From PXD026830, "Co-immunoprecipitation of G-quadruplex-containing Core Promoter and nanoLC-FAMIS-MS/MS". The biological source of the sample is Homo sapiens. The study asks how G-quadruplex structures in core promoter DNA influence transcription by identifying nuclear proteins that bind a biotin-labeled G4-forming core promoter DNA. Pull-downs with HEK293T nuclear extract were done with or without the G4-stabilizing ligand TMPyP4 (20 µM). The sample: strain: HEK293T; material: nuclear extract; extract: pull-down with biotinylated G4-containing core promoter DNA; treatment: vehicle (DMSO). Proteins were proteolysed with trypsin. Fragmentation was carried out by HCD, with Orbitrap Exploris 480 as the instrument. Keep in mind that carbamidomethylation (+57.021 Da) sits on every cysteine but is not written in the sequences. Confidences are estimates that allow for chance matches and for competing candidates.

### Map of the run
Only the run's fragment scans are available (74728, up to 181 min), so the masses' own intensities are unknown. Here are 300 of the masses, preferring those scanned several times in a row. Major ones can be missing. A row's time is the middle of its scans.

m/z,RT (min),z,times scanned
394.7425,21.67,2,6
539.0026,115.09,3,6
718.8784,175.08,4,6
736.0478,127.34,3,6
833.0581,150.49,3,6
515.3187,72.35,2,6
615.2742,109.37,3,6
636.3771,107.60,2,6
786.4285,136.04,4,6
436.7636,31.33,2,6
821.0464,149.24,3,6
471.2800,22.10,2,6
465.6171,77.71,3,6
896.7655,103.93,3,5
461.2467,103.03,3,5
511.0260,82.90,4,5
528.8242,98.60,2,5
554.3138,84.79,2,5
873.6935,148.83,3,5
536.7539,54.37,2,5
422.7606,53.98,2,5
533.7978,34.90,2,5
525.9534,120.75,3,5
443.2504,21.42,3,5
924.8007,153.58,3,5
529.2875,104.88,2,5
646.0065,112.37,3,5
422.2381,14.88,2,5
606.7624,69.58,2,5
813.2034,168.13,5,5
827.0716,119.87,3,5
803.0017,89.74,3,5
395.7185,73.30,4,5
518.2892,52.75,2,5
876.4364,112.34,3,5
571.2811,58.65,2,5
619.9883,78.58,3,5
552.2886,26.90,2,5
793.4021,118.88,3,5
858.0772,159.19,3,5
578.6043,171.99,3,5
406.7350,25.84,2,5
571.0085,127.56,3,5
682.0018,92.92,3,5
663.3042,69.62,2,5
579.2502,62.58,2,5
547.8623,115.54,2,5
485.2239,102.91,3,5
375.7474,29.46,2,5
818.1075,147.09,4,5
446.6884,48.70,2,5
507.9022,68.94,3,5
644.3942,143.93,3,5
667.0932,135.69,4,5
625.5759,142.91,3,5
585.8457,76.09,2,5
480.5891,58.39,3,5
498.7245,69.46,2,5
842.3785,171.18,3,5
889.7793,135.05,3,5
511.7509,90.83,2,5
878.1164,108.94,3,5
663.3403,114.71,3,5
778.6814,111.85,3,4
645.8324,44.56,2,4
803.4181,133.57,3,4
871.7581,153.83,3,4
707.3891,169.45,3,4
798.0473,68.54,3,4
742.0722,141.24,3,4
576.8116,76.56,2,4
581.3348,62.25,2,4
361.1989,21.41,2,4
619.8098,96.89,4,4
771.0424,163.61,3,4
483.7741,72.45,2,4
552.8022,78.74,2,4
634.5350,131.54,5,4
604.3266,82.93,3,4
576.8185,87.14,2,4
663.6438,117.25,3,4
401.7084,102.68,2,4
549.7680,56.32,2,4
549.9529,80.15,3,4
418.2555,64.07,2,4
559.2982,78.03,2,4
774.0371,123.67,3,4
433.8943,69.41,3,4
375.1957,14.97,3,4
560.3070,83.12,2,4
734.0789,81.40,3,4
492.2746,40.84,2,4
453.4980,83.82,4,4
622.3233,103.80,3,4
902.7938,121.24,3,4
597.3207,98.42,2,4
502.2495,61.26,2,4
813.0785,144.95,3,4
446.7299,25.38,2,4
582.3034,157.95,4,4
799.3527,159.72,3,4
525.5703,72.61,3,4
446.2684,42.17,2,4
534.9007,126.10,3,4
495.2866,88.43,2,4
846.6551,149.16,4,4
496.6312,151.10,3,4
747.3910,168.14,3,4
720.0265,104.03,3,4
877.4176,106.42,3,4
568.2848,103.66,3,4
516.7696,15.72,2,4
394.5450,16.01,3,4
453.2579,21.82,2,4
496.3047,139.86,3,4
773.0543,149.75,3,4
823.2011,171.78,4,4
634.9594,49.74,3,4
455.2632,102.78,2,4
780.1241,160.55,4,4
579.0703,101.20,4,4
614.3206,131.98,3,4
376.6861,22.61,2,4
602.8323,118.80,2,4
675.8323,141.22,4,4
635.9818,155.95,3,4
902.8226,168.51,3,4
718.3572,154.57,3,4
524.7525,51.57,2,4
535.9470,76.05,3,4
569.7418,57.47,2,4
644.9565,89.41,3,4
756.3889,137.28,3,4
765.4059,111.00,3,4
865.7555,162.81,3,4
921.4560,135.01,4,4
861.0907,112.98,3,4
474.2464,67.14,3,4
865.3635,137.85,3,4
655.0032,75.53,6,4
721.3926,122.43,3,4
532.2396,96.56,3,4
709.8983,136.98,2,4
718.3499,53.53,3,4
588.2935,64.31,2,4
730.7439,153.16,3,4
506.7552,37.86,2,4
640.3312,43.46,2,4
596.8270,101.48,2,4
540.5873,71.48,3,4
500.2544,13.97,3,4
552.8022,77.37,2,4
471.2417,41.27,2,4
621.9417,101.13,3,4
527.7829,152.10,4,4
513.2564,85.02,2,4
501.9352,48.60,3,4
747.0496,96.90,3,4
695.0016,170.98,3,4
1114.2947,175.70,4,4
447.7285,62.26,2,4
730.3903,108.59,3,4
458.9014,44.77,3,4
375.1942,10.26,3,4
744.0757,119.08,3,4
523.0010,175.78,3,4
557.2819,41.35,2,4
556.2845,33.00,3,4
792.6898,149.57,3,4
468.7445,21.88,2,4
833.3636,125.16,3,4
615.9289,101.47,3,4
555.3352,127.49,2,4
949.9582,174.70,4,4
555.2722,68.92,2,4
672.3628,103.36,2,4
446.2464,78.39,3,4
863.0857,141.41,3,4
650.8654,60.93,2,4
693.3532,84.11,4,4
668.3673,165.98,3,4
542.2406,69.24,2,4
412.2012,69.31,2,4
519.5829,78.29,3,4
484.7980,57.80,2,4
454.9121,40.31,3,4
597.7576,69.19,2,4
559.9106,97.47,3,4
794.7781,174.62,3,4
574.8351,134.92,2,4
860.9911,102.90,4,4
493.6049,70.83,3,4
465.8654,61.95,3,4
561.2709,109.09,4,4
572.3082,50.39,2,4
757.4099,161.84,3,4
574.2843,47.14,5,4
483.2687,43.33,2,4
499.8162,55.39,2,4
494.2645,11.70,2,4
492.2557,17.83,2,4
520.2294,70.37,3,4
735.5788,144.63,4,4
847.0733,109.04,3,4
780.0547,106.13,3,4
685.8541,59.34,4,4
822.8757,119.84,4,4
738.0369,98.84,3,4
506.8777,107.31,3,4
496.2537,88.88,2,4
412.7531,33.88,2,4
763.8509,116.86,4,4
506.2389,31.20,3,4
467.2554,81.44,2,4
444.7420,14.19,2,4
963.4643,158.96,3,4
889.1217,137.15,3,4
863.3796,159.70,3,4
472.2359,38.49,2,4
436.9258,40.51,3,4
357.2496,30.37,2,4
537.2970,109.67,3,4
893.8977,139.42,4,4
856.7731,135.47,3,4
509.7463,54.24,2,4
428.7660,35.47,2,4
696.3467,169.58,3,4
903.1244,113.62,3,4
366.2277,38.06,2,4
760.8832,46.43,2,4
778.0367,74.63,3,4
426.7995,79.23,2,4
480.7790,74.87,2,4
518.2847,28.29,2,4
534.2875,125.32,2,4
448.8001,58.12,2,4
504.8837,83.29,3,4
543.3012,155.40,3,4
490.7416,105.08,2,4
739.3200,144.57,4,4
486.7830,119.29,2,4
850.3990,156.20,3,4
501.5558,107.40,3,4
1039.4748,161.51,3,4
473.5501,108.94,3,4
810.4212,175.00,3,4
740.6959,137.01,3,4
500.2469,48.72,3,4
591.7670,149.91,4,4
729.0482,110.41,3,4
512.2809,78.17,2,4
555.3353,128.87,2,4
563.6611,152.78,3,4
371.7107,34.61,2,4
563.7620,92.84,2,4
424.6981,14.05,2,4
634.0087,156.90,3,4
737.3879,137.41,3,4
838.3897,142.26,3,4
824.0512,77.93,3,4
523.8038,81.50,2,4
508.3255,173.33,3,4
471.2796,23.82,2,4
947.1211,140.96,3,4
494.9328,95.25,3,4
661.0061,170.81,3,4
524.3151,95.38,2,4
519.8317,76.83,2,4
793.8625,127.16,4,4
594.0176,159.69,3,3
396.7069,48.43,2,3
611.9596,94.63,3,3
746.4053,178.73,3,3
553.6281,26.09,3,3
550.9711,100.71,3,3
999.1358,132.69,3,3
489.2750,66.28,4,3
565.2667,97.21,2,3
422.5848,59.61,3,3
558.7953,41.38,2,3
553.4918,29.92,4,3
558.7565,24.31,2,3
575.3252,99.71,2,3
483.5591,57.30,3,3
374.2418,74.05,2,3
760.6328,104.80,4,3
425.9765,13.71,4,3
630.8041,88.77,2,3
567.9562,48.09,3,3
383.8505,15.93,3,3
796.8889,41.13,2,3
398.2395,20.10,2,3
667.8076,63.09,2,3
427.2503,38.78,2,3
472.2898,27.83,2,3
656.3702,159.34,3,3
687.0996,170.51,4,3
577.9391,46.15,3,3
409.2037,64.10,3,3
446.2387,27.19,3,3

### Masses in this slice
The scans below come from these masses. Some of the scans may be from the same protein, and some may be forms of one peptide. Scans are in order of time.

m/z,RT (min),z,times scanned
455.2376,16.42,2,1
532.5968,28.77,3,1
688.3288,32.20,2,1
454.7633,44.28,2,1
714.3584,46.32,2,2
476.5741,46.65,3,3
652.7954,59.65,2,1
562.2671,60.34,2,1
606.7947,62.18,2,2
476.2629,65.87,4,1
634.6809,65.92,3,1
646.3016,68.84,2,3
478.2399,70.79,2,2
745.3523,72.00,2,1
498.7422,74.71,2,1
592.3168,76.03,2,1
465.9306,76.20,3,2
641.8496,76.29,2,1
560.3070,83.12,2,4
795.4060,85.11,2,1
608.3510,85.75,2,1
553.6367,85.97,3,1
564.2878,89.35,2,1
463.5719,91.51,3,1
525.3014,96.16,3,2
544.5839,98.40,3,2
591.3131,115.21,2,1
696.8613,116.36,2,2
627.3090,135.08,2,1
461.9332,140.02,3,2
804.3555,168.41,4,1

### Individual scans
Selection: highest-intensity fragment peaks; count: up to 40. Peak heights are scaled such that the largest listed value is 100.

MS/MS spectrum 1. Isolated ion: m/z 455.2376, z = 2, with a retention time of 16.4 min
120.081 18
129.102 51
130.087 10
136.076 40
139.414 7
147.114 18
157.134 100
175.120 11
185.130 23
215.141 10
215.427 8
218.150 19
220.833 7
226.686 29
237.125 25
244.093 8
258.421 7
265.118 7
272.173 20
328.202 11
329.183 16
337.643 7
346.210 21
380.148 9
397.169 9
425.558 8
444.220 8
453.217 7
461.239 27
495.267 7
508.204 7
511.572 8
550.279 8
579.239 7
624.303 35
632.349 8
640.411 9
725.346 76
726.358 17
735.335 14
Candidate peptides:
- ALTYDQAK (firm, 99%)
Labelled peaks:
120.081 18 n/a
129.102 51 y1-18
130.087 10 y1-17
136.076 40 immonium Y
139.414 7 n/a
147.114 18 y1
157.134 100 a2
175.120 11 n/a
185.130 23 b2
215.141 10 int(LT)
215.427 8 n/a
218.150 19 y2
220.833 7 n/a
226.686 29 n/a
237.125 25 int(TY-28)
244.093 8 int(DQ)
258.421 7 n/a
265.118 7 int(TY)
272.173 20 n/a
328.202 11 y3-18
329.183 16 y3-17
337.643 7 n/a
346.210 21 y3
380.148 9 int(TYD)
397.169 9 n/a
425.558 8 n/a
444.220 8 n/a
453.217 7 n/a
461.239 27 y4
495.267 7 n/a
508.204 7 int(TYDQ)
511.572 8 n/a
550.279 8 n/a
579.239 7 n/a
624.303 35 y5
632.349 8 n/a
640.411 9 n/a
725.346 76 y6
726.358 17 n/a
735.335 14 n/a

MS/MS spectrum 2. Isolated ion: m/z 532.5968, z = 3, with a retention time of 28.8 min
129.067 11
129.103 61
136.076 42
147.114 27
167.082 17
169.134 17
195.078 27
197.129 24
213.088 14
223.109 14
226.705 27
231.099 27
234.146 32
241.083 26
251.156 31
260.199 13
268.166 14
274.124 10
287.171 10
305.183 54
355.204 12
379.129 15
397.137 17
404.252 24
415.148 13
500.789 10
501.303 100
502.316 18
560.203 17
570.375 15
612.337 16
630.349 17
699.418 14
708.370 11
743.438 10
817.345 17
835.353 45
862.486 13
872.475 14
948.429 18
Candidate peptides:
- EESSYKEIEPVASK (firm, 99%)
Labelled peaks:
129.067 11 n/a
129.103 61 y1-18
136.076 42 immonium Y
147.114 27 y1
167.082 17 n/a
169.134 17 int(PV-28)
195.078 27 n/a
197.129 24 int(PV)
213.088 14 n/a
223.109 14 n/a
226.705 27 n/a
231.099 27 a2
234.146 32 y2
241.083 26 b2-18
251.156 31 y5^2
260.199 13 n/a
268.166 14 int(PVA)
274.124 10 n/a
287.171 10 y3-18
305.183 54 y3
355.204 12 n/a
379.129 15 n/a
397.137 17 n/a
404.252 24 y4
415.148 13 b4-18
500.789 10 y9^2
501.303 100 y5
502.316 18 n/a
560.203 17 n/a
570.375 15 n/a
612.337 16 y6-18
630.349 17 y6
699.418 14 n/a
708.370 11 n/a
743.438 10 y7
817.345 17 n/a
835.353 45 b7-18
862.486 13 n/a
872.475 14 y8
948.429 18 b8-18

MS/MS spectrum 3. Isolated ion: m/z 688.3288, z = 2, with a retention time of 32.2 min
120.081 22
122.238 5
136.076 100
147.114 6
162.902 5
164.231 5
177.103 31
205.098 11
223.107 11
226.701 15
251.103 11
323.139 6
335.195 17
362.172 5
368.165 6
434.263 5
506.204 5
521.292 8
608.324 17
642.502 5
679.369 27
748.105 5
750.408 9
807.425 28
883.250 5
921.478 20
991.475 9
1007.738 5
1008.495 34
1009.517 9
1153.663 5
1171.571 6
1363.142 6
Candidate peptides:
- GFYSNGAASSVSTK (firm, 99%)
Labelled peaks:
120.081 22 immonium F
122.238 5 n/a
136.076 100 immonium Y
147.114 6 y1
162.902 5 n/a
164.231 5 n/a
177.103 31 a2
205.098 11 b2
223.107 11 int(YS-28)
226.701 15 n/a
251.103 11 int(YS)
323.139 6 n/a
335.195 17 y3
362.172 5 n/a
368.165 6 b3
434.263 5 y4
506.204 5 n/a
521.292 8 y5
608.324 17 y6
642.502 5 n/a
679.369 27 y7
748.105 5 n/a
750.408 9 y8
807.425 28 y9
883.250 5 n/a
921.478 20 y10
991.475 9 y11-17
1007.738 5 n/a
1008.495 34 y11
1009.517 9 n/a
1153.663 5 n/a
1171.571 6 y12
1363.142 6 n/a

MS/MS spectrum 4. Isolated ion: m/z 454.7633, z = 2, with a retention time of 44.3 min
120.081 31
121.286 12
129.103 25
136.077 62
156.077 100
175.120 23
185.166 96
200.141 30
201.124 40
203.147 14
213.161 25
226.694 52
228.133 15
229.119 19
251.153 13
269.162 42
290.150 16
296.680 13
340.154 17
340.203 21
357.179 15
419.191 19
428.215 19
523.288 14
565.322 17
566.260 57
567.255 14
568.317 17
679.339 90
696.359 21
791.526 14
Candidate peptides:
- IVQDLALH (firm, 98%)
Labelled peaks:
120.081 31 n/a
121.286 12 n/a
129.103 25 n/a
136.077 62 n/a
156.077 100 y1
175.120 23 n/a
185.166 96 a2
200.141 30 n/a
201.124 40 int(DL-28)
203.147 14 n/a
213.161 25 b2
226.694 52 n/a
228.133 15 n/a
229.119 19 int(DL)
251.153 13 y2-18
269.162 42 y2
290.150 16 n/a
296.680 13 n/a
340.154 17 n/a
340.203 21 y3
357.179 15 int(QDL)
419.191 19 n/a
428.215 19 int(QDLA)
523.288 14 n/a
565.322 17 n/a
566.260 57 n/a
567.255 14 n/a
568.317 17 y5
679.339 90 y6-17
696.359 21 y6
791.526 14 n/a

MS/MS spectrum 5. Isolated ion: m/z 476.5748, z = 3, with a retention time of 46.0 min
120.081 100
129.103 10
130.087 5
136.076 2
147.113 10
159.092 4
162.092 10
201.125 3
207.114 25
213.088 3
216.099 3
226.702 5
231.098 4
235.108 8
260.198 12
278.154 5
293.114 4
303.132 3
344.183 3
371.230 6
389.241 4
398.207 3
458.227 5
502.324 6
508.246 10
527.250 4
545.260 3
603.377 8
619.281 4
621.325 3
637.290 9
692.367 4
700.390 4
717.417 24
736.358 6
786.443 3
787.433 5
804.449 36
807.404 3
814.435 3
Candidate peptides:
- SKYEIAVETEMK (firm, 99%)
Labelled peaks:
120.081 100 n/a
129.103 10 y1-18
130.087 5 y1-17
136.076 2 immonium Y
147.113 10 y1
159.092 4 n/a
162.092 10 n/a
201.125 3 n/a
207.114 25 n/a
213.088 3 n/a
216.099 3 n/a
226.702 5 n/a
231.098 4 n/a
235.108 8 n/a
260.198 12 n/a
278.154 5 y2
293.114 4 n/a
303.132 3 n/a
344.183 3 n/a
371.230 6 n/a
389.241 4 n/a
398.207 3 n/a
458.227 5 n/a
502.324 6 n/a
508.246 10 b4
527.250 4 n/a
545.260 3 n/a
603.377 8 n/a
619.281 4 y5-18
621.325 3 b5
637.290 9 y5
692.367 4 b6
700.390 4 n/a
717.417 24 n/a
736.358 6 y6
786.443 3 n/a
787.433 5 n/a
804.449 36 n/a
807.404 3 y7
814.435 3 n/a
Probable co-eluting peptide: FSNTLELK (2+, m/z 476.26): 235.108 b2 | 260.198 y2 | 389.241 y3 | 502.324 y4 | 603.377 y5 | 717.417 y6 | 804.449 y7

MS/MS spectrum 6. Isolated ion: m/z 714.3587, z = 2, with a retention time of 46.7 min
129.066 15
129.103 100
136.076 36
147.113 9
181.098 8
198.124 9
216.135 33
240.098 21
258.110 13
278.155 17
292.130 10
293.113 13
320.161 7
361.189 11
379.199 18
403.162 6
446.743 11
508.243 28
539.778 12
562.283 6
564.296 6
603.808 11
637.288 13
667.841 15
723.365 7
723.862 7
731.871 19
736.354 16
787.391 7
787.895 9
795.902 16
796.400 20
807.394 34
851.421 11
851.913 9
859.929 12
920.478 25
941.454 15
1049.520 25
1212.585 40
Same neutral mass as scan 5, in a different charge state. Shared peaks include scan 5's b4, y1, y2, y5, y6 and y7.
Candidate peptides:
- SKYEIAVETEMK (firm, 99%)
Labelled peaks:
129.066 15 n/a
129.103 100 y1-18
136.076 36 immonium Y
147.113 9 y1
181.098 8 n/a
198.124 9 b2-18
216.135 33 b2
240.098 21 n/a
258.110 13 n/a
278.155 17 y2
292.130 10 n/a
293.113 13 int(YE)
320.161 7 n/a
361.189 11 b3-18
379.199 18 b3
403.162 6 n/a
446.743 11 n/a
508.243 28 b4
539.778 12 n/a
562.283 6 n/a
564.296 6 n/a
603.808 11 n/a
637.288 13 y5
667.841 15 n/a
723.365 7 n/a
723.862 7 n/a
731.871 19 n/a
736.354 16 y6
787.391 7 n/a
787.895 9 n/a
795.902 16 n/a
796.400 20 n/a
807.394 34 y7
851.421 11 n/a
851.913 9 n/a
859.929 12 n/a
920.478 25 b8
941.454 15 n/a
1049.520 25 y9
1212.585 40 y10

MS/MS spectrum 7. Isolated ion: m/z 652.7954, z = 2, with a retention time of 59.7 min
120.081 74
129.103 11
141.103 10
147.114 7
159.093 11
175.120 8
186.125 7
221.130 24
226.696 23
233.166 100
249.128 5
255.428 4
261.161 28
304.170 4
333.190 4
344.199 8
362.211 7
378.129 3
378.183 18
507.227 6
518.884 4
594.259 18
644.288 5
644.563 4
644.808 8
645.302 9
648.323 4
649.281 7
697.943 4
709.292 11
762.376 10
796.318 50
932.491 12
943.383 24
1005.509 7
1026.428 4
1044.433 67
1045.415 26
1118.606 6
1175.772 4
Candidate peptides:
- FITFSDSECAK (firm, 99%)
Labelled peaks:
120.081 74 immonium F
129.103 11 y1-18
141.103 10 n/a
147.114 7 y1
159.093 11 n/a
175.120 8 n/a
186.125 7 n/a
221.130 24 int(TF-28)
226.696 23 n/a
233.166 100 a2
249.128 5 int(TF)
255.428 4 n/a
261.161 28 b2
304.170 4 n/a
333.190 4 n/a
344.199 8 b3-18
362.211 7 b3
378.129 3 n/a
378.183 18 y3
507.227 6 y4
518.884 4 n/a
594.259 18 y5
644.288 5 precursor-17^2
644.563 4 n/a
644.808 8 n/a
645.302 9 n/a
648.323 4 n/a
649.281 7 n/a
697.943 4 n/a
709.292 11 y6
762.376 10 n/a
796.318 50 y7
932.491 12 n/a
943.383 24 y8
1005.509 7 n/a
1026.428 4 y9-18
1044.433 67 y9
1045.415 26 n/a
1118.606 6 n/a
1175.772 4 n/a

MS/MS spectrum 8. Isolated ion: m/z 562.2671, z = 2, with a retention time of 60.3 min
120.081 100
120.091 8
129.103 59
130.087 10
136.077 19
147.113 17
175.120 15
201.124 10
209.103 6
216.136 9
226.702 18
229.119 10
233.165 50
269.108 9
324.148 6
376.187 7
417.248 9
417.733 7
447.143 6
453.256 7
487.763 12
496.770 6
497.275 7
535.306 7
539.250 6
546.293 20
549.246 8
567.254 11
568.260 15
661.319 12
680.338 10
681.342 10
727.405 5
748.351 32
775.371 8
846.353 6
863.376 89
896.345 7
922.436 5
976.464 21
Candidate peptides:
- FLDSDELER (firm, 99%)
Labelled peaks:
120.081 100 immonium F
120.091 8 n/a
129.103 59 n/a
130.087 10 n/a
136.077 19 n/a
147.113 17 n/a
175.120 15 y1
201.124 10 int(LD-28)
209.103 6 n/a
216.136 9 n/a
226.702 18 n/a
229.119 10 int(LD)
233.165 50 a2
269.108 9 n/a
324.148 6 n/a
376.187 7 b3
417.248 9 y3
417.733 7 n/a
447.143 6 n/a
453.256 7 n/a
487.763 12 n/a
496.770 6 n/a
497.275 7 n/a
535.306 7 n/a
539.250 6 n/a
546.293 20 y4
549.246 8 n/a
567.254 11 n/a
568.260 15 n/a
661.319 12 y5
680.338 10 n/a
681.342 10 n/a
727.405 5 n/a
748.351 32 y6
775.371 8 n/a
846.353 6 y7-17
863.376 89 y7
896.345 7 n/a
922.436 5 n/a
976.464 21 y8

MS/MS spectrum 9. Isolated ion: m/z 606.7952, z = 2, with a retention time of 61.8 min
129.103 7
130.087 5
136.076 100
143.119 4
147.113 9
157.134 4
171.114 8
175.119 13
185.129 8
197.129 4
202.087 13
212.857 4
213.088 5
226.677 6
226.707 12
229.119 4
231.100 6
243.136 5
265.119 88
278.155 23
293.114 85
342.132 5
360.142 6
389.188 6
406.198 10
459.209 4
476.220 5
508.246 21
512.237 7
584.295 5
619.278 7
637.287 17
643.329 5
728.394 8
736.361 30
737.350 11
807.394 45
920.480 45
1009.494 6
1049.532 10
Relative to scan 5, this peptide measures about 215.13 Da lighter. Shared peaks include that scan's y1, y2, y5, y6 and y7. Moved by the same mass: scan 5's b4 to 293.114 (b2 here), b5 to 406.198 (b3 here).
Candidate peptides:
- YEIAVETEMK (firm, 99%)
Labelled peaks:
129.103 7 y1-18
130.087 5 y1-17
136.076 100 immonium Y
143.119 4 int(AV-28)
147.113 9 y1
157.134 4 int(IA-28)
171.114 8 int(AV)
175.119 13 n/a
185.129 8 int(IA)
197.129 4 n/a
202.087 13 n/a
212.857 4 n/a
213.088 5 int(ET-18)
226.677 6 n/a
226.707 12 n/a
229.119 4 int(VE)
231.100 6 int(ET)
243.136 5 int(EI)
265.119 88 a2
278.155 23 y2
293.114 85 b2
342.132 5 int(ETE-18)
360.142 6 int(ETE)
389.188 6 y3-18
406.198 10 b3
459.209 4 int(VETE)
476.220 5 n/a
508.246 21 y4
512.237 7 n/a
584.295 5 n/a
619.278 7 y5-18
637.287 17 y5
643.329 5 n/a
728.394 8 n/a
736.361 30 y6
737.350 11 n/a
807.394 45 y7
920.480 45 y8
1009.494 6 n/a
1049.532 10 y9

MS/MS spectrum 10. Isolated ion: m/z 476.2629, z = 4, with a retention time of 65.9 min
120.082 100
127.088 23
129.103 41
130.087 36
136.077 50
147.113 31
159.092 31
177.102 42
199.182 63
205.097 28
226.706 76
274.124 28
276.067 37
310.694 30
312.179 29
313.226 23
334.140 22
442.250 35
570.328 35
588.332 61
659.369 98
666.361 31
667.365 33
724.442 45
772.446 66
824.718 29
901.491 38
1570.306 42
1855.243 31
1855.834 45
Candidate peptides:
- KALEQLNGFELAGRPMK (good, 90%)
Labelled peaks:
120.082 100 immonium F
127.088 23 n/a
129.103 41 y1-18
130.087 36 y1-17
136.077 50 n/a
147.113 31 y1
159.092 31 n/a
177.102 42 int(GF-28)
199.182 63 n/a
205.097 28 int(GF)
226.706 76 n/a
274.124 28 n/a
276.067 37 n/a
310.694 30 n/a
312.179 29 n/a
313.226 23 b3
334.140 22 int(GFE)
442.250 35 y8-18^2
570.328 35 b5
588.332 61 y5
659.369 98 y6
666.361 31 n/a
667.365 33 n/a
724.442 45 n/a
772.446 66 y7
824.718 29 n/a
901.491 38 y8
1570.306 42 n/a
1855.243 31 n/a
1855.834 45 n/a

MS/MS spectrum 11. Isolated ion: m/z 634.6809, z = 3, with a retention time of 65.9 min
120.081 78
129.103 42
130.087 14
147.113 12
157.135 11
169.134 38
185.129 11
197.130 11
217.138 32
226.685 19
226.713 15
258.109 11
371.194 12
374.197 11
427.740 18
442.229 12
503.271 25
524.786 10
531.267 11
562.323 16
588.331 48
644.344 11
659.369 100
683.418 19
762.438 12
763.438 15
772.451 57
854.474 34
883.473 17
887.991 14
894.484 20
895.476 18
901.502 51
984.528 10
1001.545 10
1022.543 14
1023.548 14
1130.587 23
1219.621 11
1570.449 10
Same neutral mass as scan 10, in a different charge state and at about the same time. Shared peaks include that scan's y1, y5, y6, y7 and y8.
Candidate peptides:
- KALEQLNGFELAGRPMK (good, 90%)
Labelled peaks:
120.081 78 immonium F
129.103 42 y1-18
130.087 14 y1-17
147.113 12 y1
157.135 11 int(AL-28)
169.134 38 n/a
185.129 11 int(AL)
197.130 11 n/a
217.138 32 n/a
226.685 19 n/a
226.713 15 n/a
258.109 11 int(EQ)
371.194 12 int(LEQ)
374.197 11 n/a
427.740 18 b8^2
442.229 12 int(ALEQ)
503.271 25 n/a
524.786 10 y9^2
531.267 11 n/a
562.323 16 n/a
588.331 48 y5
644.344 11 n/a
659.369 100 y6
683.418 19 n/a
762.438 12 n/a
763.438 15 n/a
772.451 57 y7
854.474 34 b8
883.473 17 n/a
887.991 14 n/a
894.484 20 n/a
895.476 18 n/a
901.502 51 y8
984.528 10 n/a
1001.545 10 b9
1022.543 14 n/a
1023.548 14 n/a
1130.587 23 b10
1219.621 11 y11
1570.449 10 n/a

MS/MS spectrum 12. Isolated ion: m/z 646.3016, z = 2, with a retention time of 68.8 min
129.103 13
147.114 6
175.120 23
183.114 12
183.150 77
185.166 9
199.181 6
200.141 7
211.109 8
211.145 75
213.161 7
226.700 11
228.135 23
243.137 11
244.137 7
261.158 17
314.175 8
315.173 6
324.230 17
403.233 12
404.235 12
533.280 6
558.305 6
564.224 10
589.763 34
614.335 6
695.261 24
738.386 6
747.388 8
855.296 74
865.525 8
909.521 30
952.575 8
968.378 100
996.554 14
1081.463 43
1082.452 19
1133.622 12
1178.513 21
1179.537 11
Candidate peptides:
- IPIICMCNDR (firm, 99%)
Labelled peaks:
129.103 13 n/a
147.114 6 n/a
175.120 23 y1
183.114 12 n/a
183.150 77 a2
185.166 9 n/a
199.181 6 n/a
200.141 7 n/a
211.109 8 n/a
211.145 75 b2
213.161 7 n/a
226.700 11 n/a
228.135 23 n/a
243.137 11 n/a
244.137 7 n/a
261.158 17 n/a
314.175 8 n/a
315.173 6 n/a
324.230 17 b3
403.233 12 n/a
404.235 12 n/a
533.280 6 n/a
558.305 6 n/a
564.224 10 y4
589.763 34 y9^2
614.335 6 n/a
695.261 24 y5
738.386 6 n/a
747.388 8 n/a
855.296 74 y6
865.525 8 n/a
909.521 30 n/a
952.575 8 n/a
968.378 100 y7
996.554 14 n/a
1081.463 43 y8
1082.452 19 n/a
1133.622 12 n/a
1178.513 21 y9
1179.537 11 n/a

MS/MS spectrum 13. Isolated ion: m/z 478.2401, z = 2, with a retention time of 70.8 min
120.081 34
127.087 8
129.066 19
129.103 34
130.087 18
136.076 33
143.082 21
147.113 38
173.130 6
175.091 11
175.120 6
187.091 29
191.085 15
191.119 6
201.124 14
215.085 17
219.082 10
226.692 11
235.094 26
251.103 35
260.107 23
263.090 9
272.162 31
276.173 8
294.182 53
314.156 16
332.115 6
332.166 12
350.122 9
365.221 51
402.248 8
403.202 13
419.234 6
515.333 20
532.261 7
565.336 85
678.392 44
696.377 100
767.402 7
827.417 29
Candidate peptides:
- GAMMSIAFK (firm, 99%)
Labelled peaks:
120.081 34 immonium F
127.087 8 n/a
129.066 19 b2
129.103 34 y1-18
130.087 18 y1-17
136.076 33 n/a
143.082 21 n/a
147.113 38 y1
173.130 6 int(SI-28)
175.091 11 n/a
175.120 6 n/a
187.091 29 n/a
191.085 15 int(MS-28)
191.119 6 n/a
201.124 14 int(SI)
215.085 17 n/a
219.082 10 int(MS)
226.692 11 n/a
235.094 26 int(MM-28)
251.103 35 n/a
260.107 23 b3
263.090 9 int(MM)
272.162 31 int(SIA)
276.173 8 y2-18
294.182 53 y2
314.156 16 int(MSI-18)
332.115 6 n/a
332.166 12 int(MSI)
350.122 9 int(MMS)
365.221 51 y3
402.248 8 n/a
403.202 13 int(MSIA)
419.234 6 n/a
515.333 20 n/a
532.261 7 n/a
565.336 85 y5
678.392 44 n/a
696.377 100 y6
767.402 7 n/a
827.417 29 y7

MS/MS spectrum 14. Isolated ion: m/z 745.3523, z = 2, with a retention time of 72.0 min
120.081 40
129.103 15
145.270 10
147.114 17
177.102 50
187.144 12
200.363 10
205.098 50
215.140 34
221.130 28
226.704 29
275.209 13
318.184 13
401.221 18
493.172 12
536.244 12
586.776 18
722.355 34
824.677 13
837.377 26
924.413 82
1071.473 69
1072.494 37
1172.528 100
Candidate peptides:
- GFITFSDSECAKK (firm, 99%)
Labelled peaks:
120.081 40 immonium F
129.103 15 y1-18
145.270 10 n/a
147.114 17 y1
177.102 50 a2
187.144 12 int(IT-28)
200.363 10 n/a
205.098 50 b2
215.140 34 int(IT)
221.130 28 n/a
226.704 29 n/a
275.209 13 y2
318.184 13 b3
401.221 18 b4-18
493.172 12 n/a
536.244 12 y9^2
586.776 18 y10^2
722.355 34 y6
824.677 13 n/a
837.377 26 y7
924.413 82 y8
1071.473 69 y9
1072.494 37 n/a
1172.528 100 y10

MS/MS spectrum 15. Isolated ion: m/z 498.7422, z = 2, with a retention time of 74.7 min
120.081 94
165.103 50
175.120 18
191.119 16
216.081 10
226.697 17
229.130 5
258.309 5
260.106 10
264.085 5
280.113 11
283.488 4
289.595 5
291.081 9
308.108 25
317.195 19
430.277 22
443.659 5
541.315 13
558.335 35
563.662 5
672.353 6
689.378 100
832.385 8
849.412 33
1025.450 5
Candidate peptides:
- FCMQLAAR (firm, 99%)
Labelled peaks:
120.081 94 immonium F
165.103 50 n/a
175.120 18 y1
191.119 16 n/a
216.081 10 n/a
226.697 17 n/a
229.130 5 y2-17
258.309 5 n/a
260.106 10 int(MQ)
264.085 5 n/a
280.113 11 a2
283.488 4 n/a
289.595 5 n/a
291.081 9 n/a
308.108 25 b2
317.195 19 y3
430.277 22 y4
443.659 5 n/a
541.315 13 y5-17
558.335 35 y5
563.662 5 n/a
672.353 6 y6-17
689.378 100 y6
832.385 8 y7-17
849.412 33 y7
1025.450 5 n/a

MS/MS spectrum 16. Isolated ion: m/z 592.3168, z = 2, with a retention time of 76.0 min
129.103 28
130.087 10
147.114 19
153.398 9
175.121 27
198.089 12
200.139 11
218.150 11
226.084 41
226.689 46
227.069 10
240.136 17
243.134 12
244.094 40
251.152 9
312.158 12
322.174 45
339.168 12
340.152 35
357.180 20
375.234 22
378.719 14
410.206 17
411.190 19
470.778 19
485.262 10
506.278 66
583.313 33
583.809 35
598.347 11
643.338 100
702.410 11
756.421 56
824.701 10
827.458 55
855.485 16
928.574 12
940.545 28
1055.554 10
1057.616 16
Candidate peptides:
- QDLALHMSLR (firm, 99%)
Labelled peaks:
129.103 28 n/a
130.087 10 n/a
147.114 19 n/a
153.398 9 n/a
175.121 27 y1
198.089 12 n/a
200.139 11 n/a
218.150 11 n/a
226.084 41 b2-18
226.689 46 n/a
227.069 10 b2-17
240.136 17 n/a
243.134 12 n/a
244.094 40 b2
251.152 9 int(LH)
312.158 12 n/a
322.174 45 y5^2
339.168 12 b3-18
340.152 35 b3-17
357.180 20 b3
375.234 22 y3
378.719 14 y6^2
410.206 17 b4-18
411.190 19 b4-17
470.778 19 y8^2
485.262 10 n/a
506.278 66 y4
583.313 33 precursor-18^2
583.809 35 precursor-17^2
598.347 11 n/a
643.338 100 y5
702.410 11 n/a
756.421 56 y6
824.701 10 n/a
827.458 55 y7
855.485 16 n/a
928.574 12 n/a
940.545 28 y8
1055.554 10 y9
1057.616 16 n/a

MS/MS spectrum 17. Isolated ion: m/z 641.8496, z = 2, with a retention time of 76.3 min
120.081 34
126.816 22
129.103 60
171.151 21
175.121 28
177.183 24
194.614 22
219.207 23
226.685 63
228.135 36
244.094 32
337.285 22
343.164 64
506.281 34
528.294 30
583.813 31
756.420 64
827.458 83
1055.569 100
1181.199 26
Against scan 16, the neutral mass is about 99.07 Da heavier. Shared peaks include that scan's y1, y4, y6, y7 and y9. Shifted by that mass: scan 16's b2 to 343.164 (b3 here).
Candidate peptides:
- VQDLALHMSLR (firm, 99%)
Labelled peaks:
120.081 34 n/a
126.816 22 n/a
129.103 60 n/a
171.151 21 n/a
175.121 28 y1
177.183 24 n/a
194.614 22 n/a
219.207 23 n/a
226.685 63 n/a
228.135 36 b2
244.094 32 int(QD)
337.285 22 n/a
343.164 64 b3
506.281 34 y4
528.294 30 y9^2
583.813 31 y10-17^2
756.420 64 y6
827.458 83 y7
1055.569 100 y9
1181.199 26 n/a

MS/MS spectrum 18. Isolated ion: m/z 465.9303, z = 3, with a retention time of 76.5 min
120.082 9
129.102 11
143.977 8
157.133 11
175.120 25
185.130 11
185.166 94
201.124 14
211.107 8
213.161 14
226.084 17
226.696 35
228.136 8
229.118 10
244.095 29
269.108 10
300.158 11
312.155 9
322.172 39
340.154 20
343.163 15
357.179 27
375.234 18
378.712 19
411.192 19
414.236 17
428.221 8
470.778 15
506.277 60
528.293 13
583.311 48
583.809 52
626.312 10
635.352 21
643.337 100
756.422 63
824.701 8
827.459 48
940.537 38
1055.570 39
Relative to scan 17, the neutral mass is about 113.08 Da heavier. The peaks in common include scan 17's y1, y4, y6, y7, y9 and y9^2.
Candidate peptides:
- IVQDLALHMSLR (firm, 99%)
Labelled peaks:
120.082 9 n/a
129.102 11 n/a
143.977 8 n/a
157.133 11 int(LA-28)
175.120 25 y1
185.130 11 int(LA)
185.166 94 a2
201.124 14 int(SL)
211.107 8 n/a
213.161 14 b2
226.084 17 n/a
226.696 35 n/a
228.136 8 int(VQ)
229.118 10 int(DL)
244.095 29 int(QD)
269.108 10 int(HM)
300.158 11 int(DLA)
312.155 9 n/a
322.172 39 y5^2
340.154 20 n/a
343.163 15 int(VQD)
357.179 27 int(QDL)
375.234 18 y3
378.712 19 y6^2
411.192 19 n/a
414.236 17 y7^2
428.221 8 n/a
470.778 15 y8^2
506.277 60 y4
528.293 13 y9^2
583.311 48 y10-18^2
583.809 52 y10-17^2
626.312 10 y5-17
635.352 21 n/a
643.337 100 y5
756.422 63 y6
824.701 8 n/a
827.459 48 y7
940.537 38 y8
1055.570 39 y9

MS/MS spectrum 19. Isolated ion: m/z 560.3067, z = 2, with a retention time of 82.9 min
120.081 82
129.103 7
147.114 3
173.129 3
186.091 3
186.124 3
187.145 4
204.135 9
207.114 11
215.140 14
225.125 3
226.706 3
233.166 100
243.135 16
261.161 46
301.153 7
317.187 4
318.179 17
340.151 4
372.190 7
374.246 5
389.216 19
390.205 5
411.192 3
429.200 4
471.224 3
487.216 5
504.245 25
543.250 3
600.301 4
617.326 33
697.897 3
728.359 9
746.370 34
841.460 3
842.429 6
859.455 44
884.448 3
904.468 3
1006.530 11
Candidate peptides:
- KSGGSSKNLGGK (good, 95%)
Labelled peaks:
120.081 82 n/a
129.103 7 y1-18
147.114 3 y1
173.129 3 n/a
186.091 3 n/a
186.124 3 y2-18
187.145 4 n/a
204.135 9 y2
207.114 11 n/a
215.140 14 n/a
225.125 3 n/a
226.706 3 n/a
233.166 100 n/a
243.135 16 n/a
261.161 46 y3
301.153 7 n/a
317.187 4 n/a
318.179 17 n/a
340.151 4 n/a
372.190 7 n/a
374.246 5 y4
389.216 19 n/a
390.205 5 n/a
411.192 3 n/a
429.200 4 n/a
471.224 3 n/a
487.216 5 b6-17
504.245 25 b6
543.250 3 n/a
600.301 4 n/a
617.326 33 n/a
697.897 3 n/a
728.359 9 b8-18
746.370 34 b8
841.460 3 b9-18
842.429 6 b9-17
859.455 44 b9
884.448 3 n/a
904.468 3 y10
1006.530 11 n/a

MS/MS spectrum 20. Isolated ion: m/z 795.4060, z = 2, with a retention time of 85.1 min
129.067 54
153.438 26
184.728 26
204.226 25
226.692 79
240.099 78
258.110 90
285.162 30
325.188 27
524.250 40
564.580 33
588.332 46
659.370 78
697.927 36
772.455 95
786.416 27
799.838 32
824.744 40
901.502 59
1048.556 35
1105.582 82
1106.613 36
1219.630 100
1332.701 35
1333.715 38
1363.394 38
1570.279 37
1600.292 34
Against scan 11, the neutral mass is about 312.22 Da lighter. Recurring here: that scan's y5, y6, y7, y8 and y11.
Candidate peptides:
- EQLNGFELAGRPMK (firm, 99%)
Labelled peaks:
129.067 54 int(AG)
153.438 26 n/a
184.728 26 n/a
204.226 25 n/a
226.692 79 n/a
240.099 78 b2-18
258.110 90 b2
285.162 30 n/a
325.188 27 n/a
524.250 40 b5-18
564.580 33 n/a
588.332 46 y5
659.370 78 y6
697.927 36 n/a
772.455 95 y7
786.416 27 precursor-18^2
799.838 32 n/a
824.744 40 n/a
901.502 59 y8
1048.556 35 y9
1105.582 82 y10
1106.613 36 n/a
1219.630 100 y11
1332.701 35 y12
1333.715 38 y12 13C
1363.394 38 n/a
1570.279 37 n/a
1600.292 34 n/a

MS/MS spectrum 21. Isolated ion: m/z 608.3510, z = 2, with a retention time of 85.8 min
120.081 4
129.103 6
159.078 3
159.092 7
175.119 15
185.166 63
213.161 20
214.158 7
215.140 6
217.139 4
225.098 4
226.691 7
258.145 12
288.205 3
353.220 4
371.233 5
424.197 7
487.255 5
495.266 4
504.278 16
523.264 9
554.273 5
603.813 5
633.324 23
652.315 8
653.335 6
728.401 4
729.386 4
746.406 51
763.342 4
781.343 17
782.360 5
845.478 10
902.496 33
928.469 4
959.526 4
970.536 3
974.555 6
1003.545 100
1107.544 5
Candidate peptides:
- VITGVLESIER (firm, 99%)
Labelled peaks:
120.081 4 n/a
129.103 6 n/a
159.078 3 int(TG)
159.092 7 n/a
175.119 15 y1
185.166 63 a2
213.161 20 b2
214.158 7 n/a
215.140 6 int(IT)
217.139 4 n/a
225.098 4 n/a
226.691 7 n/a
258.145 12 int(TGV)
288.205 3 n/a
353.220 4 b4-18
371.233 5 b4
424.197 7 n/a
487.255 5 y4-17
495.266 4 n/a
504.278 16 y4
523.264 9 n/a
554.273 5 n/a
603.813 5 n/a
633.324 23 y5
652.315 8 n/a
653.335 6 n/a
728.401 4 y6-18
729.386 4 y6-17
746.406 51 y6
763.342 4 n/a
781.343 17 n/a
782.360 5 n/a
845.478 10 y7
902.496 33 y8
928.469 4 n/a
959.526 4 n/a
970.536 3 n/a
974.555 6 n/a
1003.545 100 y9
1107.544 5 n/a

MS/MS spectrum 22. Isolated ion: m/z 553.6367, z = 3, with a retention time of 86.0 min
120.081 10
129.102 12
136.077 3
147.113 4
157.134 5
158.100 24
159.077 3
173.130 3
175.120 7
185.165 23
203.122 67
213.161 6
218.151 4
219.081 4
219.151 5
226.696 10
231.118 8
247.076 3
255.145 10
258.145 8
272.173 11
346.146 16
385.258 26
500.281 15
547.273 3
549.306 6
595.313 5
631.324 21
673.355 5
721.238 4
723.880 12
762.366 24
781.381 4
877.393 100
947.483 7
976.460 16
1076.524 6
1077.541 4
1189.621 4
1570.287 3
Compared with scan 21, this peptide measures about 443.20 Da heavier. The peaks in common include that scan's b2. Shifted by that mass: scan 21's y4 to 947.483 (y8 here), y5 to 1076.524 (y9 here), y6 to 1189.621 (y10 here).
Candidate peptides:
- VITGVLESIERDEAK (good, 90%)
Labelled peaks:
120.081 10 n/a
129.102 12 y1-18
136.077 3 n/a
147.113 4 y1
157.134 5 n/a
158.100 24 n/a
159.077 3 n/a
173.130 3 n/a
175.120 7 n/a
185.165 23 a2
203.122 67 n/a
213.161 6 b2
218.151 4 y2
219.081 4 n/a
219.151 5 n/a
226.696 10 n/a
231.118 8 n/a
247.076 3 n/a
255.145 10 n/a
258.145 8 n/a
272.173 11 n/a
346.146 16 n/a
385.258 26 n/a
500.281 15 n/a
547.273 3 n/a
549.306 6 n/a
595.313 5 y10^2
631.324 21 n/a
673.355 5 y12^2
721.238 4 n/a
723.880 12 y13^2
762.366 24 n/a
781.381 4 n/a
877.393 100 n/a
947.483 7 y8
976.460 16 n/a
1076.524 6 y9
1077.541 4 n/a
1189.621 4 y10
1570.287 3 n/a

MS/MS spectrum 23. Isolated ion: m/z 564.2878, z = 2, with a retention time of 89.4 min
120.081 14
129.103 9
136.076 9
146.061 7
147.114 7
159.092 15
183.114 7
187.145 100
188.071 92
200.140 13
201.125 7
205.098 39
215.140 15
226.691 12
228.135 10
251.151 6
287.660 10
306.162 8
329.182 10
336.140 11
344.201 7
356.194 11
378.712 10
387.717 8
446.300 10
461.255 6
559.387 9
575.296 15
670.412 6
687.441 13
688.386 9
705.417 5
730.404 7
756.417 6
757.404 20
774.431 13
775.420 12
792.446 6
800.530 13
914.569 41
Candidate peptides:
- QVLHNLSMW (firm, 99%)
Labelled peaks:
120.081 14 n/a
129.103 9 n/a
136.076 9 n/a
146.061 7 n/a
147.114 7 n/a
159.092 15 immonium W
183.114 7 n/a
187.145 100 n/a
188.071 92 n/a
200.140 13 a2
201.125 7 n/a
205.098 39 y1
215.140 15 n/a
226.691 12 n/a
228.135 10 b2
251.151 6 n/a
287.660 10 b5-18^2
306.162 8 n/a
329.182 10 n/a
336.140 11 y2
344.201 7 b6-18^2
356.194 11 n/a
378.712 10 n/a
387.717 8 b7-18^2
446.300 10 n/a
461.255 6 b4-17
559.387 9 n/a
575.296 15 b5-17
670.412 6 n/a
687.441 13 n/a
688.386 9 b6-17
705.417 5 b6
730.404 7 n/a
756.417 6 n/a
757.404 20 n/a
774.431 13 b7-18
775.420 12 b7-17
792.446 6 b7
800.530 13 n/a
914.569 41 n/a

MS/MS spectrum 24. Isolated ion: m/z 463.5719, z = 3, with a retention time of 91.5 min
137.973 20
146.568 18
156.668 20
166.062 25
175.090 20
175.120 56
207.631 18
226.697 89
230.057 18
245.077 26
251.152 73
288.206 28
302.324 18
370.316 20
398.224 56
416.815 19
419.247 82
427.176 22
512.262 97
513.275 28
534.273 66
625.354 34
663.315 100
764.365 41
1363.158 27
Candidate peptides:
- LHFNITEDMLR (firm, 99%)
Labelled peaks:
137.973 20 n/a
146.568 18 n/a
156.668 20 n/a
166.062 25 n/a
175.090 20 n/a
175.120 56 y1
207.631 18 n/a
226.697 89 n/a
230.057 18 n/a
245.077 26 int(ED)
251.152 73 b2
288.206 28 y2
302.324 18 n/a
370.316 20 n/a
398.224 56 b3
416.815 19 n/a
419.247 82 y3
427.176 22 n/a
512.262 97 b4
513.275 28 n/a
534.273 66 y4
625.354 34 b5
663.315 100 y5
764.365 41 y6
1363.158 27 n/a

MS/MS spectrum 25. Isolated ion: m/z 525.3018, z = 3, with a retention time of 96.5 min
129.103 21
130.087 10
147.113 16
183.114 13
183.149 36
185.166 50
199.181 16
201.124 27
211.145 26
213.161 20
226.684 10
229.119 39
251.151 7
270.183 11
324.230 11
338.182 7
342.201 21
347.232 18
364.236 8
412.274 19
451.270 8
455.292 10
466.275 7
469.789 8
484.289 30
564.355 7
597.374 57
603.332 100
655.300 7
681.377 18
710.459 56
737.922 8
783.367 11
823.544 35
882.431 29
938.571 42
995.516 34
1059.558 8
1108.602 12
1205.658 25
Candidate peptides:
- VLGVPIIVQASQAEK + a sodium ion in place of a proton (+21.982 Da) (site open) (good, 90%)
Labelled peaks:
129.103 21 y1-18
130.087 10 y1-17
147.113 16 y1
183.114 13 n/a
183.149 36 n/a
185.166 50 a2
199.181 16 n/a
201.124 27 n/a
211.145 26 n/a
213.161 20 b2
226.684 10 n/a
229.119 39 n/a
251.151 7 n/a
270.183 11 b3
324.230 11 int(PII)
338.182 7 n/a
342.201 21 n/a
347.232 18 n/a
364.236 8 n/a
412.274 19 n/a
451.270 8 n/a
455.292 10 n/a
466.275 7 n/a
469.789 8 n/a
484.289 30 n/a
564.355 7 n/a
597.374 57 n/a
603.332 100 y11^2
655.300 7 y6
681.377 18 y13^2
710.459 56 n/a
737.922 8 y14^2
783.367 11 y7
823.544 35 n/a
882.431 29 y8
938.571 42 n/a
995.516 34 y9
1059.558 8 n/a
1108.602 12 y10
1205.658 25 y11

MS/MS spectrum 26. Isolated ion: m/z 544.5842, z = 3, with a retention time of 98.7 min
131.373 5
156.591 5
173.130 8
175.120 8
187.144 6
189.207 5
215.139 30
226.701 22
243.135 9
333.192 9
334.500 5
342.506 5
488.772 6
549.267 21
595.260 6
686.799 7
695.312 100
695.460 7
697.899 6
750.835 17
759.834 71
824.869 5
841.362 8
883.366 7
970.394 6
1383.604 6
Candidate peptides:
- IESIQLMMDSETGR, carrying a sodium ion in place of a proton (+21.982 Da) at an undetermined site (tentative, 40%)
Labelled peaks:
131.373 5 n/a
156.591 5 n/a
173.130 8 n/a
175.120 8 y1
187.144 6 n/a
189.207 5 n/a
215.139 30 a2
226.701 22 n/a
243.135 9 b2
333.192 9 y3
334.500 5 n/a
342.506 5 n/a
488.772 6 n/a
549.267 21 y5
595.260 6 y10^2
686.799 7 y12-17^2
695.312 100 y12^2
695.460 7 n/a
697.899 6 n/a
750.835 17 y13-18^2
759.834 71 y13^2
824.869 5 n/a
841.362 8 n/a
883.366 7 n/a
970.394 6 n/a
1383.604 6 n/a

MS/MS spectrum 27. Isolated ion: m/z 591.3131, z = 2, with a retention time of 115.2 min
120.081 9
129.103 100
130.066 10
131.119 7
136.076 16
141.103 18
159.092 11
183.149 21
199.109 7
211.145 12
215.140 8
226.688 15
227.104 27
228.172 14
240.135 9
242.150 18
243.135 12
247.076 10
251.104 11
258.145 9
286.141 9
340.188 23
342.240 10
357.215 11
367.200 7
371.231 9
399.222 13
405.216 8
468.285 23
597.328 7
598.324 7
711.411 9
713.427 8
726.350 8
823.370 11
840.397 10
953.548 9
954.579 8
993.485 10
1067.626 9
Candidate peptides:
- LQYYSANPLL (good, 90%)
Labelled peaks:
120.081 9 n/a
129.103 100 n/a
130.066 10 n/a
131.119 7 n/a
136.076 16 immonium Y
141.103 18 n/a
159.092 11 n/a
183.149 21 n/a
199.109 7 n/a
211.145 12 n/a
215.140 8 n/a
226.688 15 n/a
227.104 27 n/a
228.172 14 n/a
240.135 9 n/a
242.150 18 b2
243.135 12 n/a
247.076 10 n/a
251.104 11 n/a
258.145 9 n/a
286.141 9 n/a
340.188 23 n/a
342.240 10 y3
357.215 11 n/a
367.200 7 n/a
371.231 9 n/a
399.222 13 n/a
405.216 8 b3
468.285 23 n/a
597.328 7 y6-17
598.324 7 n/a
711.411 9 n/a
713.427 8 n/a
726.350 8 b6
823.370 11 b7-17
840.397 10 b7
953.548 9 n/a
954.579 8 n/a
993.485 10 n/a
1067.626 9 n/a

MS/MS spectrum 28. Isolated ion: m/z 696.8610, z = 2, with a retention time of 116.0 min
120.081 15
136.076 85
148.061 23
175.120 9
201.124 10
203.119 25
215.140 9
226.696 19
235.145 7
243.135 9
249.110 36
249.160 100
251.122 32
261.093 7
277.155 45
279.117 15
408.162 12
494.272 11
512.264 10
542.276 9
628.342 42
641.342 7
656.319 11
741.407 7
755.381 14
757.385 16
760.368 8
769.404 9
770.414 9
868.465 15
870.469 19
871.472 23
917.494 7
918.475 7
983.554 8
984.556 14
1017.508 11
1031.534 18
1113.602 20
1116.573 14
Candidate peptides:
- LYVGSLHFNITE (firm, 99%)
Labelled peaks:
120.081 15 immonium F
136.076 85 immonium Y
148.061 23 y1
175.120 9 n/a
201.124 10 int(SL)
203.119 25 n/a
215.140 9 int(IT)
226.696 19 n/a
235.145 7 n/a
243.135 9 n/a
249.110 36 y2
249.160 100 a2
251.122 32 n/a
261.093 7 n/a
277.155 45 b2
279.117 15 n/a
408.162 12 n/a
494.272 11 n/a
512.264 10 int(LHFN)
542.276 9 n/a
628.342 42 n/a
641.342 7 n/a
656.319 11 n/a
741.407 7 n/a
755.381 14 n/a
757.385 16 n/a
760.368 8 y6
769.404 9 n/a
770.414 9 b7
868.465 15 n/a
870.469 19 n/a
871.472 23 n/a
917.494 7 b8
918.475 7 n/a
983.554 8 n/a
984.556 14 n/a
1017.508 11 y9
1031.534 18 b9
1113.602 20 n/a
1116.573 14 y10

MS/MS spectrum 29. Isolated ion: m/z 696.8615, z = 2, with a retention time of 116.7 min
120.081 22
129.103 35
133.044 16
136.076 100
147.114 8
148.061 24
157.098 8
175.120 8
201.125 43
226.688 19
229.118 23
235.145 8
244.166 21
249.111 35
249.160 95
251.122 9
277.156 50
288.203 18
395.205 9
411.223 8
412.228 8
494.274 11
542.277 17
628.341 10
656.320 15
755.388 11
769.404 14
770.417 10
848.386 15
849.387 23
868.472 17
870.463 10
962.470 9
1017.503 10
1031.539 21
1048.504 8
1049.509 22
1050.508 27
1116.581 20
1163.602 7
Same precursor as scan 28. Recurring here: scan 28's b2, b7, b9, y1, y2, y9 and y10.
Candidate peptides:
- LYVGSLHFNITE (firm, 99%)
Labelled peaks:
120.081 22 immonium F
129.103 35 int(VG-28)
133.044 16 n/a
136.076 100 immonium Y
147.114 8 n/a
148.061 24 y1
157.098 8 int(VG)
175.120 8 n/a
201.125 43 int(SL)
226.688 19 n/a
229.118 23 n/a
235.145 8 n/a
244.166 21 n/a
249.111 35 y2
249.160 95 a2
251.122 9 n/a
277.156 50 b2
288.203 18 n/a
395.205 9 int(GSLH)
411.223 8 n/a
412.228 8 n/a
494.274 11 n/a
542.277 17 n/a
628.341 10 n/a
656.320 15 n/a
755.388 11 n/a
769.404 14 n/a
770.417 10 b7
848.386 15 n/a
849.387 23 n/a
868.472 17 n/a
870.463 10 n/a
962.470 9 n/a
1017.503 10 y9
1031.539 21 b9
1048.504 8 n/a
1049.509 22 n/a
1050.508 27 n/a
1116.581 20 y10
1163.602 7 n/a

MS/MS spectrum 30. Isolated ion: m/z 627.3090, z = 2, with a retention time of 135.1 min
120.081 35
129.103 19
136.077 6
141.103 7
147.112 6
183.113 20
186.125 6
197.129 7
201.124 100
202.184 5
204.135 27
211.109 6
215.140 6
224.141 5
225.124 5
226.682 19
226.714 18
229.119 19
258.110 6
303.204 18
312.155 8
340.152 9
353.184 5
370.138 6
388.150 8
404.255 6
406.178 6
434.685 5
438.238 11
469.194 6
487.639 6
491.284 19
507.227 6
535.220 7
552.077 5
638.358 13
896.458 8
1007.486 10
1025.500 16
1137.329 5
Candidate peptides:
- DLEE(-h2o)FFSTVGK (tentative, 50%)
- DLE(-h2o)EFFSTVGK (tentative, 40%)
Labelled peaks, taking the likeliest candidate:
120.081 35 immonium F
129.103 19 y1-18
136.077 6 n/a
141.103 7 n/a
147.112 6 y1
183.113 20 n/a
186.125 6 y2-18
197.129 7 n/a
201.124 100 a2
202.184 5 n/a
204.135 27 y2
211.109 6 b2-18
215.140 6 n/a
224.141 5 n/a
225.124 5 n/a
226.682 19 n/a
226.714 18 n/a
229.119 19 b2
258.110 6 n/a
303.204 18 y3
312.155 8 n/a
340.152 9 b3-18
353.184 5 n/a
370.138 6 n/a
388.150 8 int(EE(-h2o)F)
404.255 6 y4
406.178 6 int(E(-h2o)FF)
434.685 5 n/a
438.238 11 n/a
469.194 6 b4
487.639 6 n/a
491.284 19 y5
507.227 6 n/a
535.220 7 int(EE(-h2o)FF)
552.077 5 n/a
638.358 13 y6
896.458 8 y8
1007.486 10 y9-18
1025.500 16 y9
1137.329 5 n/a

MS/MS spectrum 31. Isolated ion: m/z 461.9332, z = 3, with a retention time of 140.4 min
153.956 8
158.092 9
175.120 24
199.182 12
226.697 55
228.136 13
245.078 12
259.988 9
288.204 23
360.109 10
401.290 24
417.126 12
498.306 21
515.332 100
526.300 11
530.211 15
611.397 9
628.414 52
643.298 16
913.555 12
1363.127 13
Candidate peptides:
- IIDEDGLLNLIR (firm, 99%)
Labelled peaks:
153.956 8 n/a
158.092 9 y1-17
175.120 24 y1
199.182 12 a2
226.697 55 n/a
228.136 13 int(LN)
245.078 12 int(DE)
259.988 9 n/a
288.204 23 y2
360.109 10 n/a
401.290 24 y3
417.126 12 int(DEDG)
498.306 21 y4-17
515.332 100 y4
526.300 11 n/a
530.211 15 n/a
611.397 9 y5-17
628.414 52 y5
643.298 16 b6
913.555 12 y8
1363.127 13 n/a

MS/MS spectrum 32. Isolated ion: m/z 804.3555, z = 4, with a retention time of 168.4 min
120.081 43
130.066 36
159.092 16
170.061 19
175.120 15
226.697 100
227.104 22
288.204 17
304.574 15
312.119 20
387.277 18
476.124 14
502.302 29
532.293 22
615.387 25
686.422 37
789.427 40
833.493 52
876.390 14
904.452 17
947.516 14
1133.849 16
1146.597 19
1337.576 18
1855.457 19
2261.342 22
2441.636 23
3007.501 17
Candidate peptides: unknown

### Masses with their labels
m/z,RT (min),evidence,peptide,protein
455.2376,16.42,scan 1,ALTYDQAK,RFC1
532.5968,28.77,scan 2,EESSYKEIEPVASK,RFC1
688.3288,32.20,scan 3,GFYSNGAASSVSTK,RFC1
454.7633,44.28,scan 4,IVQDLALH,RFC1
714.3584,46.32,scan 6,SKYEIAVETEMK,RFC1
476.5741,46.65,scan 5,SKYEIAVETEMK,RFC1
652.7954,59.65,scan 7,FITFSDSECAK,RBM39
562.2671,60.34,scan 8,FLDSDELER,RBM39
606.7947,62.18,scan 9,YEIAVETEMK,RFC1
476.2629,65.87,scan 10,KALEQLNGFELAGRPMK,RBM39
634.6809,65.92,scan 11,KALEQLNGFELAGRPMK,RBM39
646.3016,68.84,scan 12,IPIICMCNDR,RFC1
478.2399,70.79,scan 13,GAMMSIAFK,RFC1
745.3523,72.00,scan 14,GFITFSDSECAKK,RBM39
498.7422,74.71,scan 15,FCMQLAAR,RBM39 (or a close relative)
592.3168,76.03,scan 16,QDLALHMSLR,RFC1
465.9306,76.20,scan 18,IVQDLALHMSLR,RFC1
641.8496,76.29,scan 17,VQDLALHMSLR,RFC1
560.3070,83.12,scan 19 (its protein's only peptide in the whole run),KSGGSSKNLGGK,MRPL27 (rests on one peptide)
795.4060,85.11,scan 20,EQLNGFELAGRPMK,RBM39
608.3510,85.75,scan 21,VITGVLESIER,RFC1
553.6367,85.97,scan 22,VITGVLESIERDEAK,RFC1
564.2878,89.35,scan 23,QVLHNLSMW,RFC1
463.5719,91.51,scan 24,LHFNITEDMLR,RBM39 (or a close relative)
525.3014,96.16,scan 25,"VLGVPIIVQASQAEK and a sodium ion in place of a proton (+21.982 Da), position not fixed by the fragments",RBM39
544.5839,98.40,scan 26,"IESIQLMMDSETGR and a sodium ion in place of a proton (+21.982 Da), position not fixed by the fragments (only a guess)","RBM39, if the peptide is right"
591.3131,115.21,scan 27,LQYYSANPLL,HOXA11
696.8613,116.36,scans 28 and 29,LYVGSLHFNITE,RBM39 (or a close relative)
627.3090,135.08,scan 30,DLEE(-h2o)FFSTVGK (site uncertain),RBM39
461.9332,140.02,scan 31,IIDEDGLLNLIR,RFC1
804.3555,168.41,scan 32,unlabelled,-

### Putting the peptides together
- Scans 1, 2, 3, 4, 5, 6, 9, 12, 13, 16, 17, 18, 21, 22, 23 and 31: 15 peptides of Replication factor C subunit 1 (RFC1, P35251). These scans cover residues 326-339, 413-427, 469-480, 487-498, 701-714, 746-755, 782-790, 813-821, 827-834 and 975-986 of its 1148 residues.
- Scans 7, 8, 10, 11, 14, 15, 20, 24, 25, 28, 29 and 30: 10 peptides of RNA-binding protein 39 (RBM39, Q14498). These scans cover residues 156-163, 168-178, 218-232, 252-267, 294-322 and 338-346 of its 530 residues. 3 of the peptides could also come from a close relative. Scan 26 may belong here too.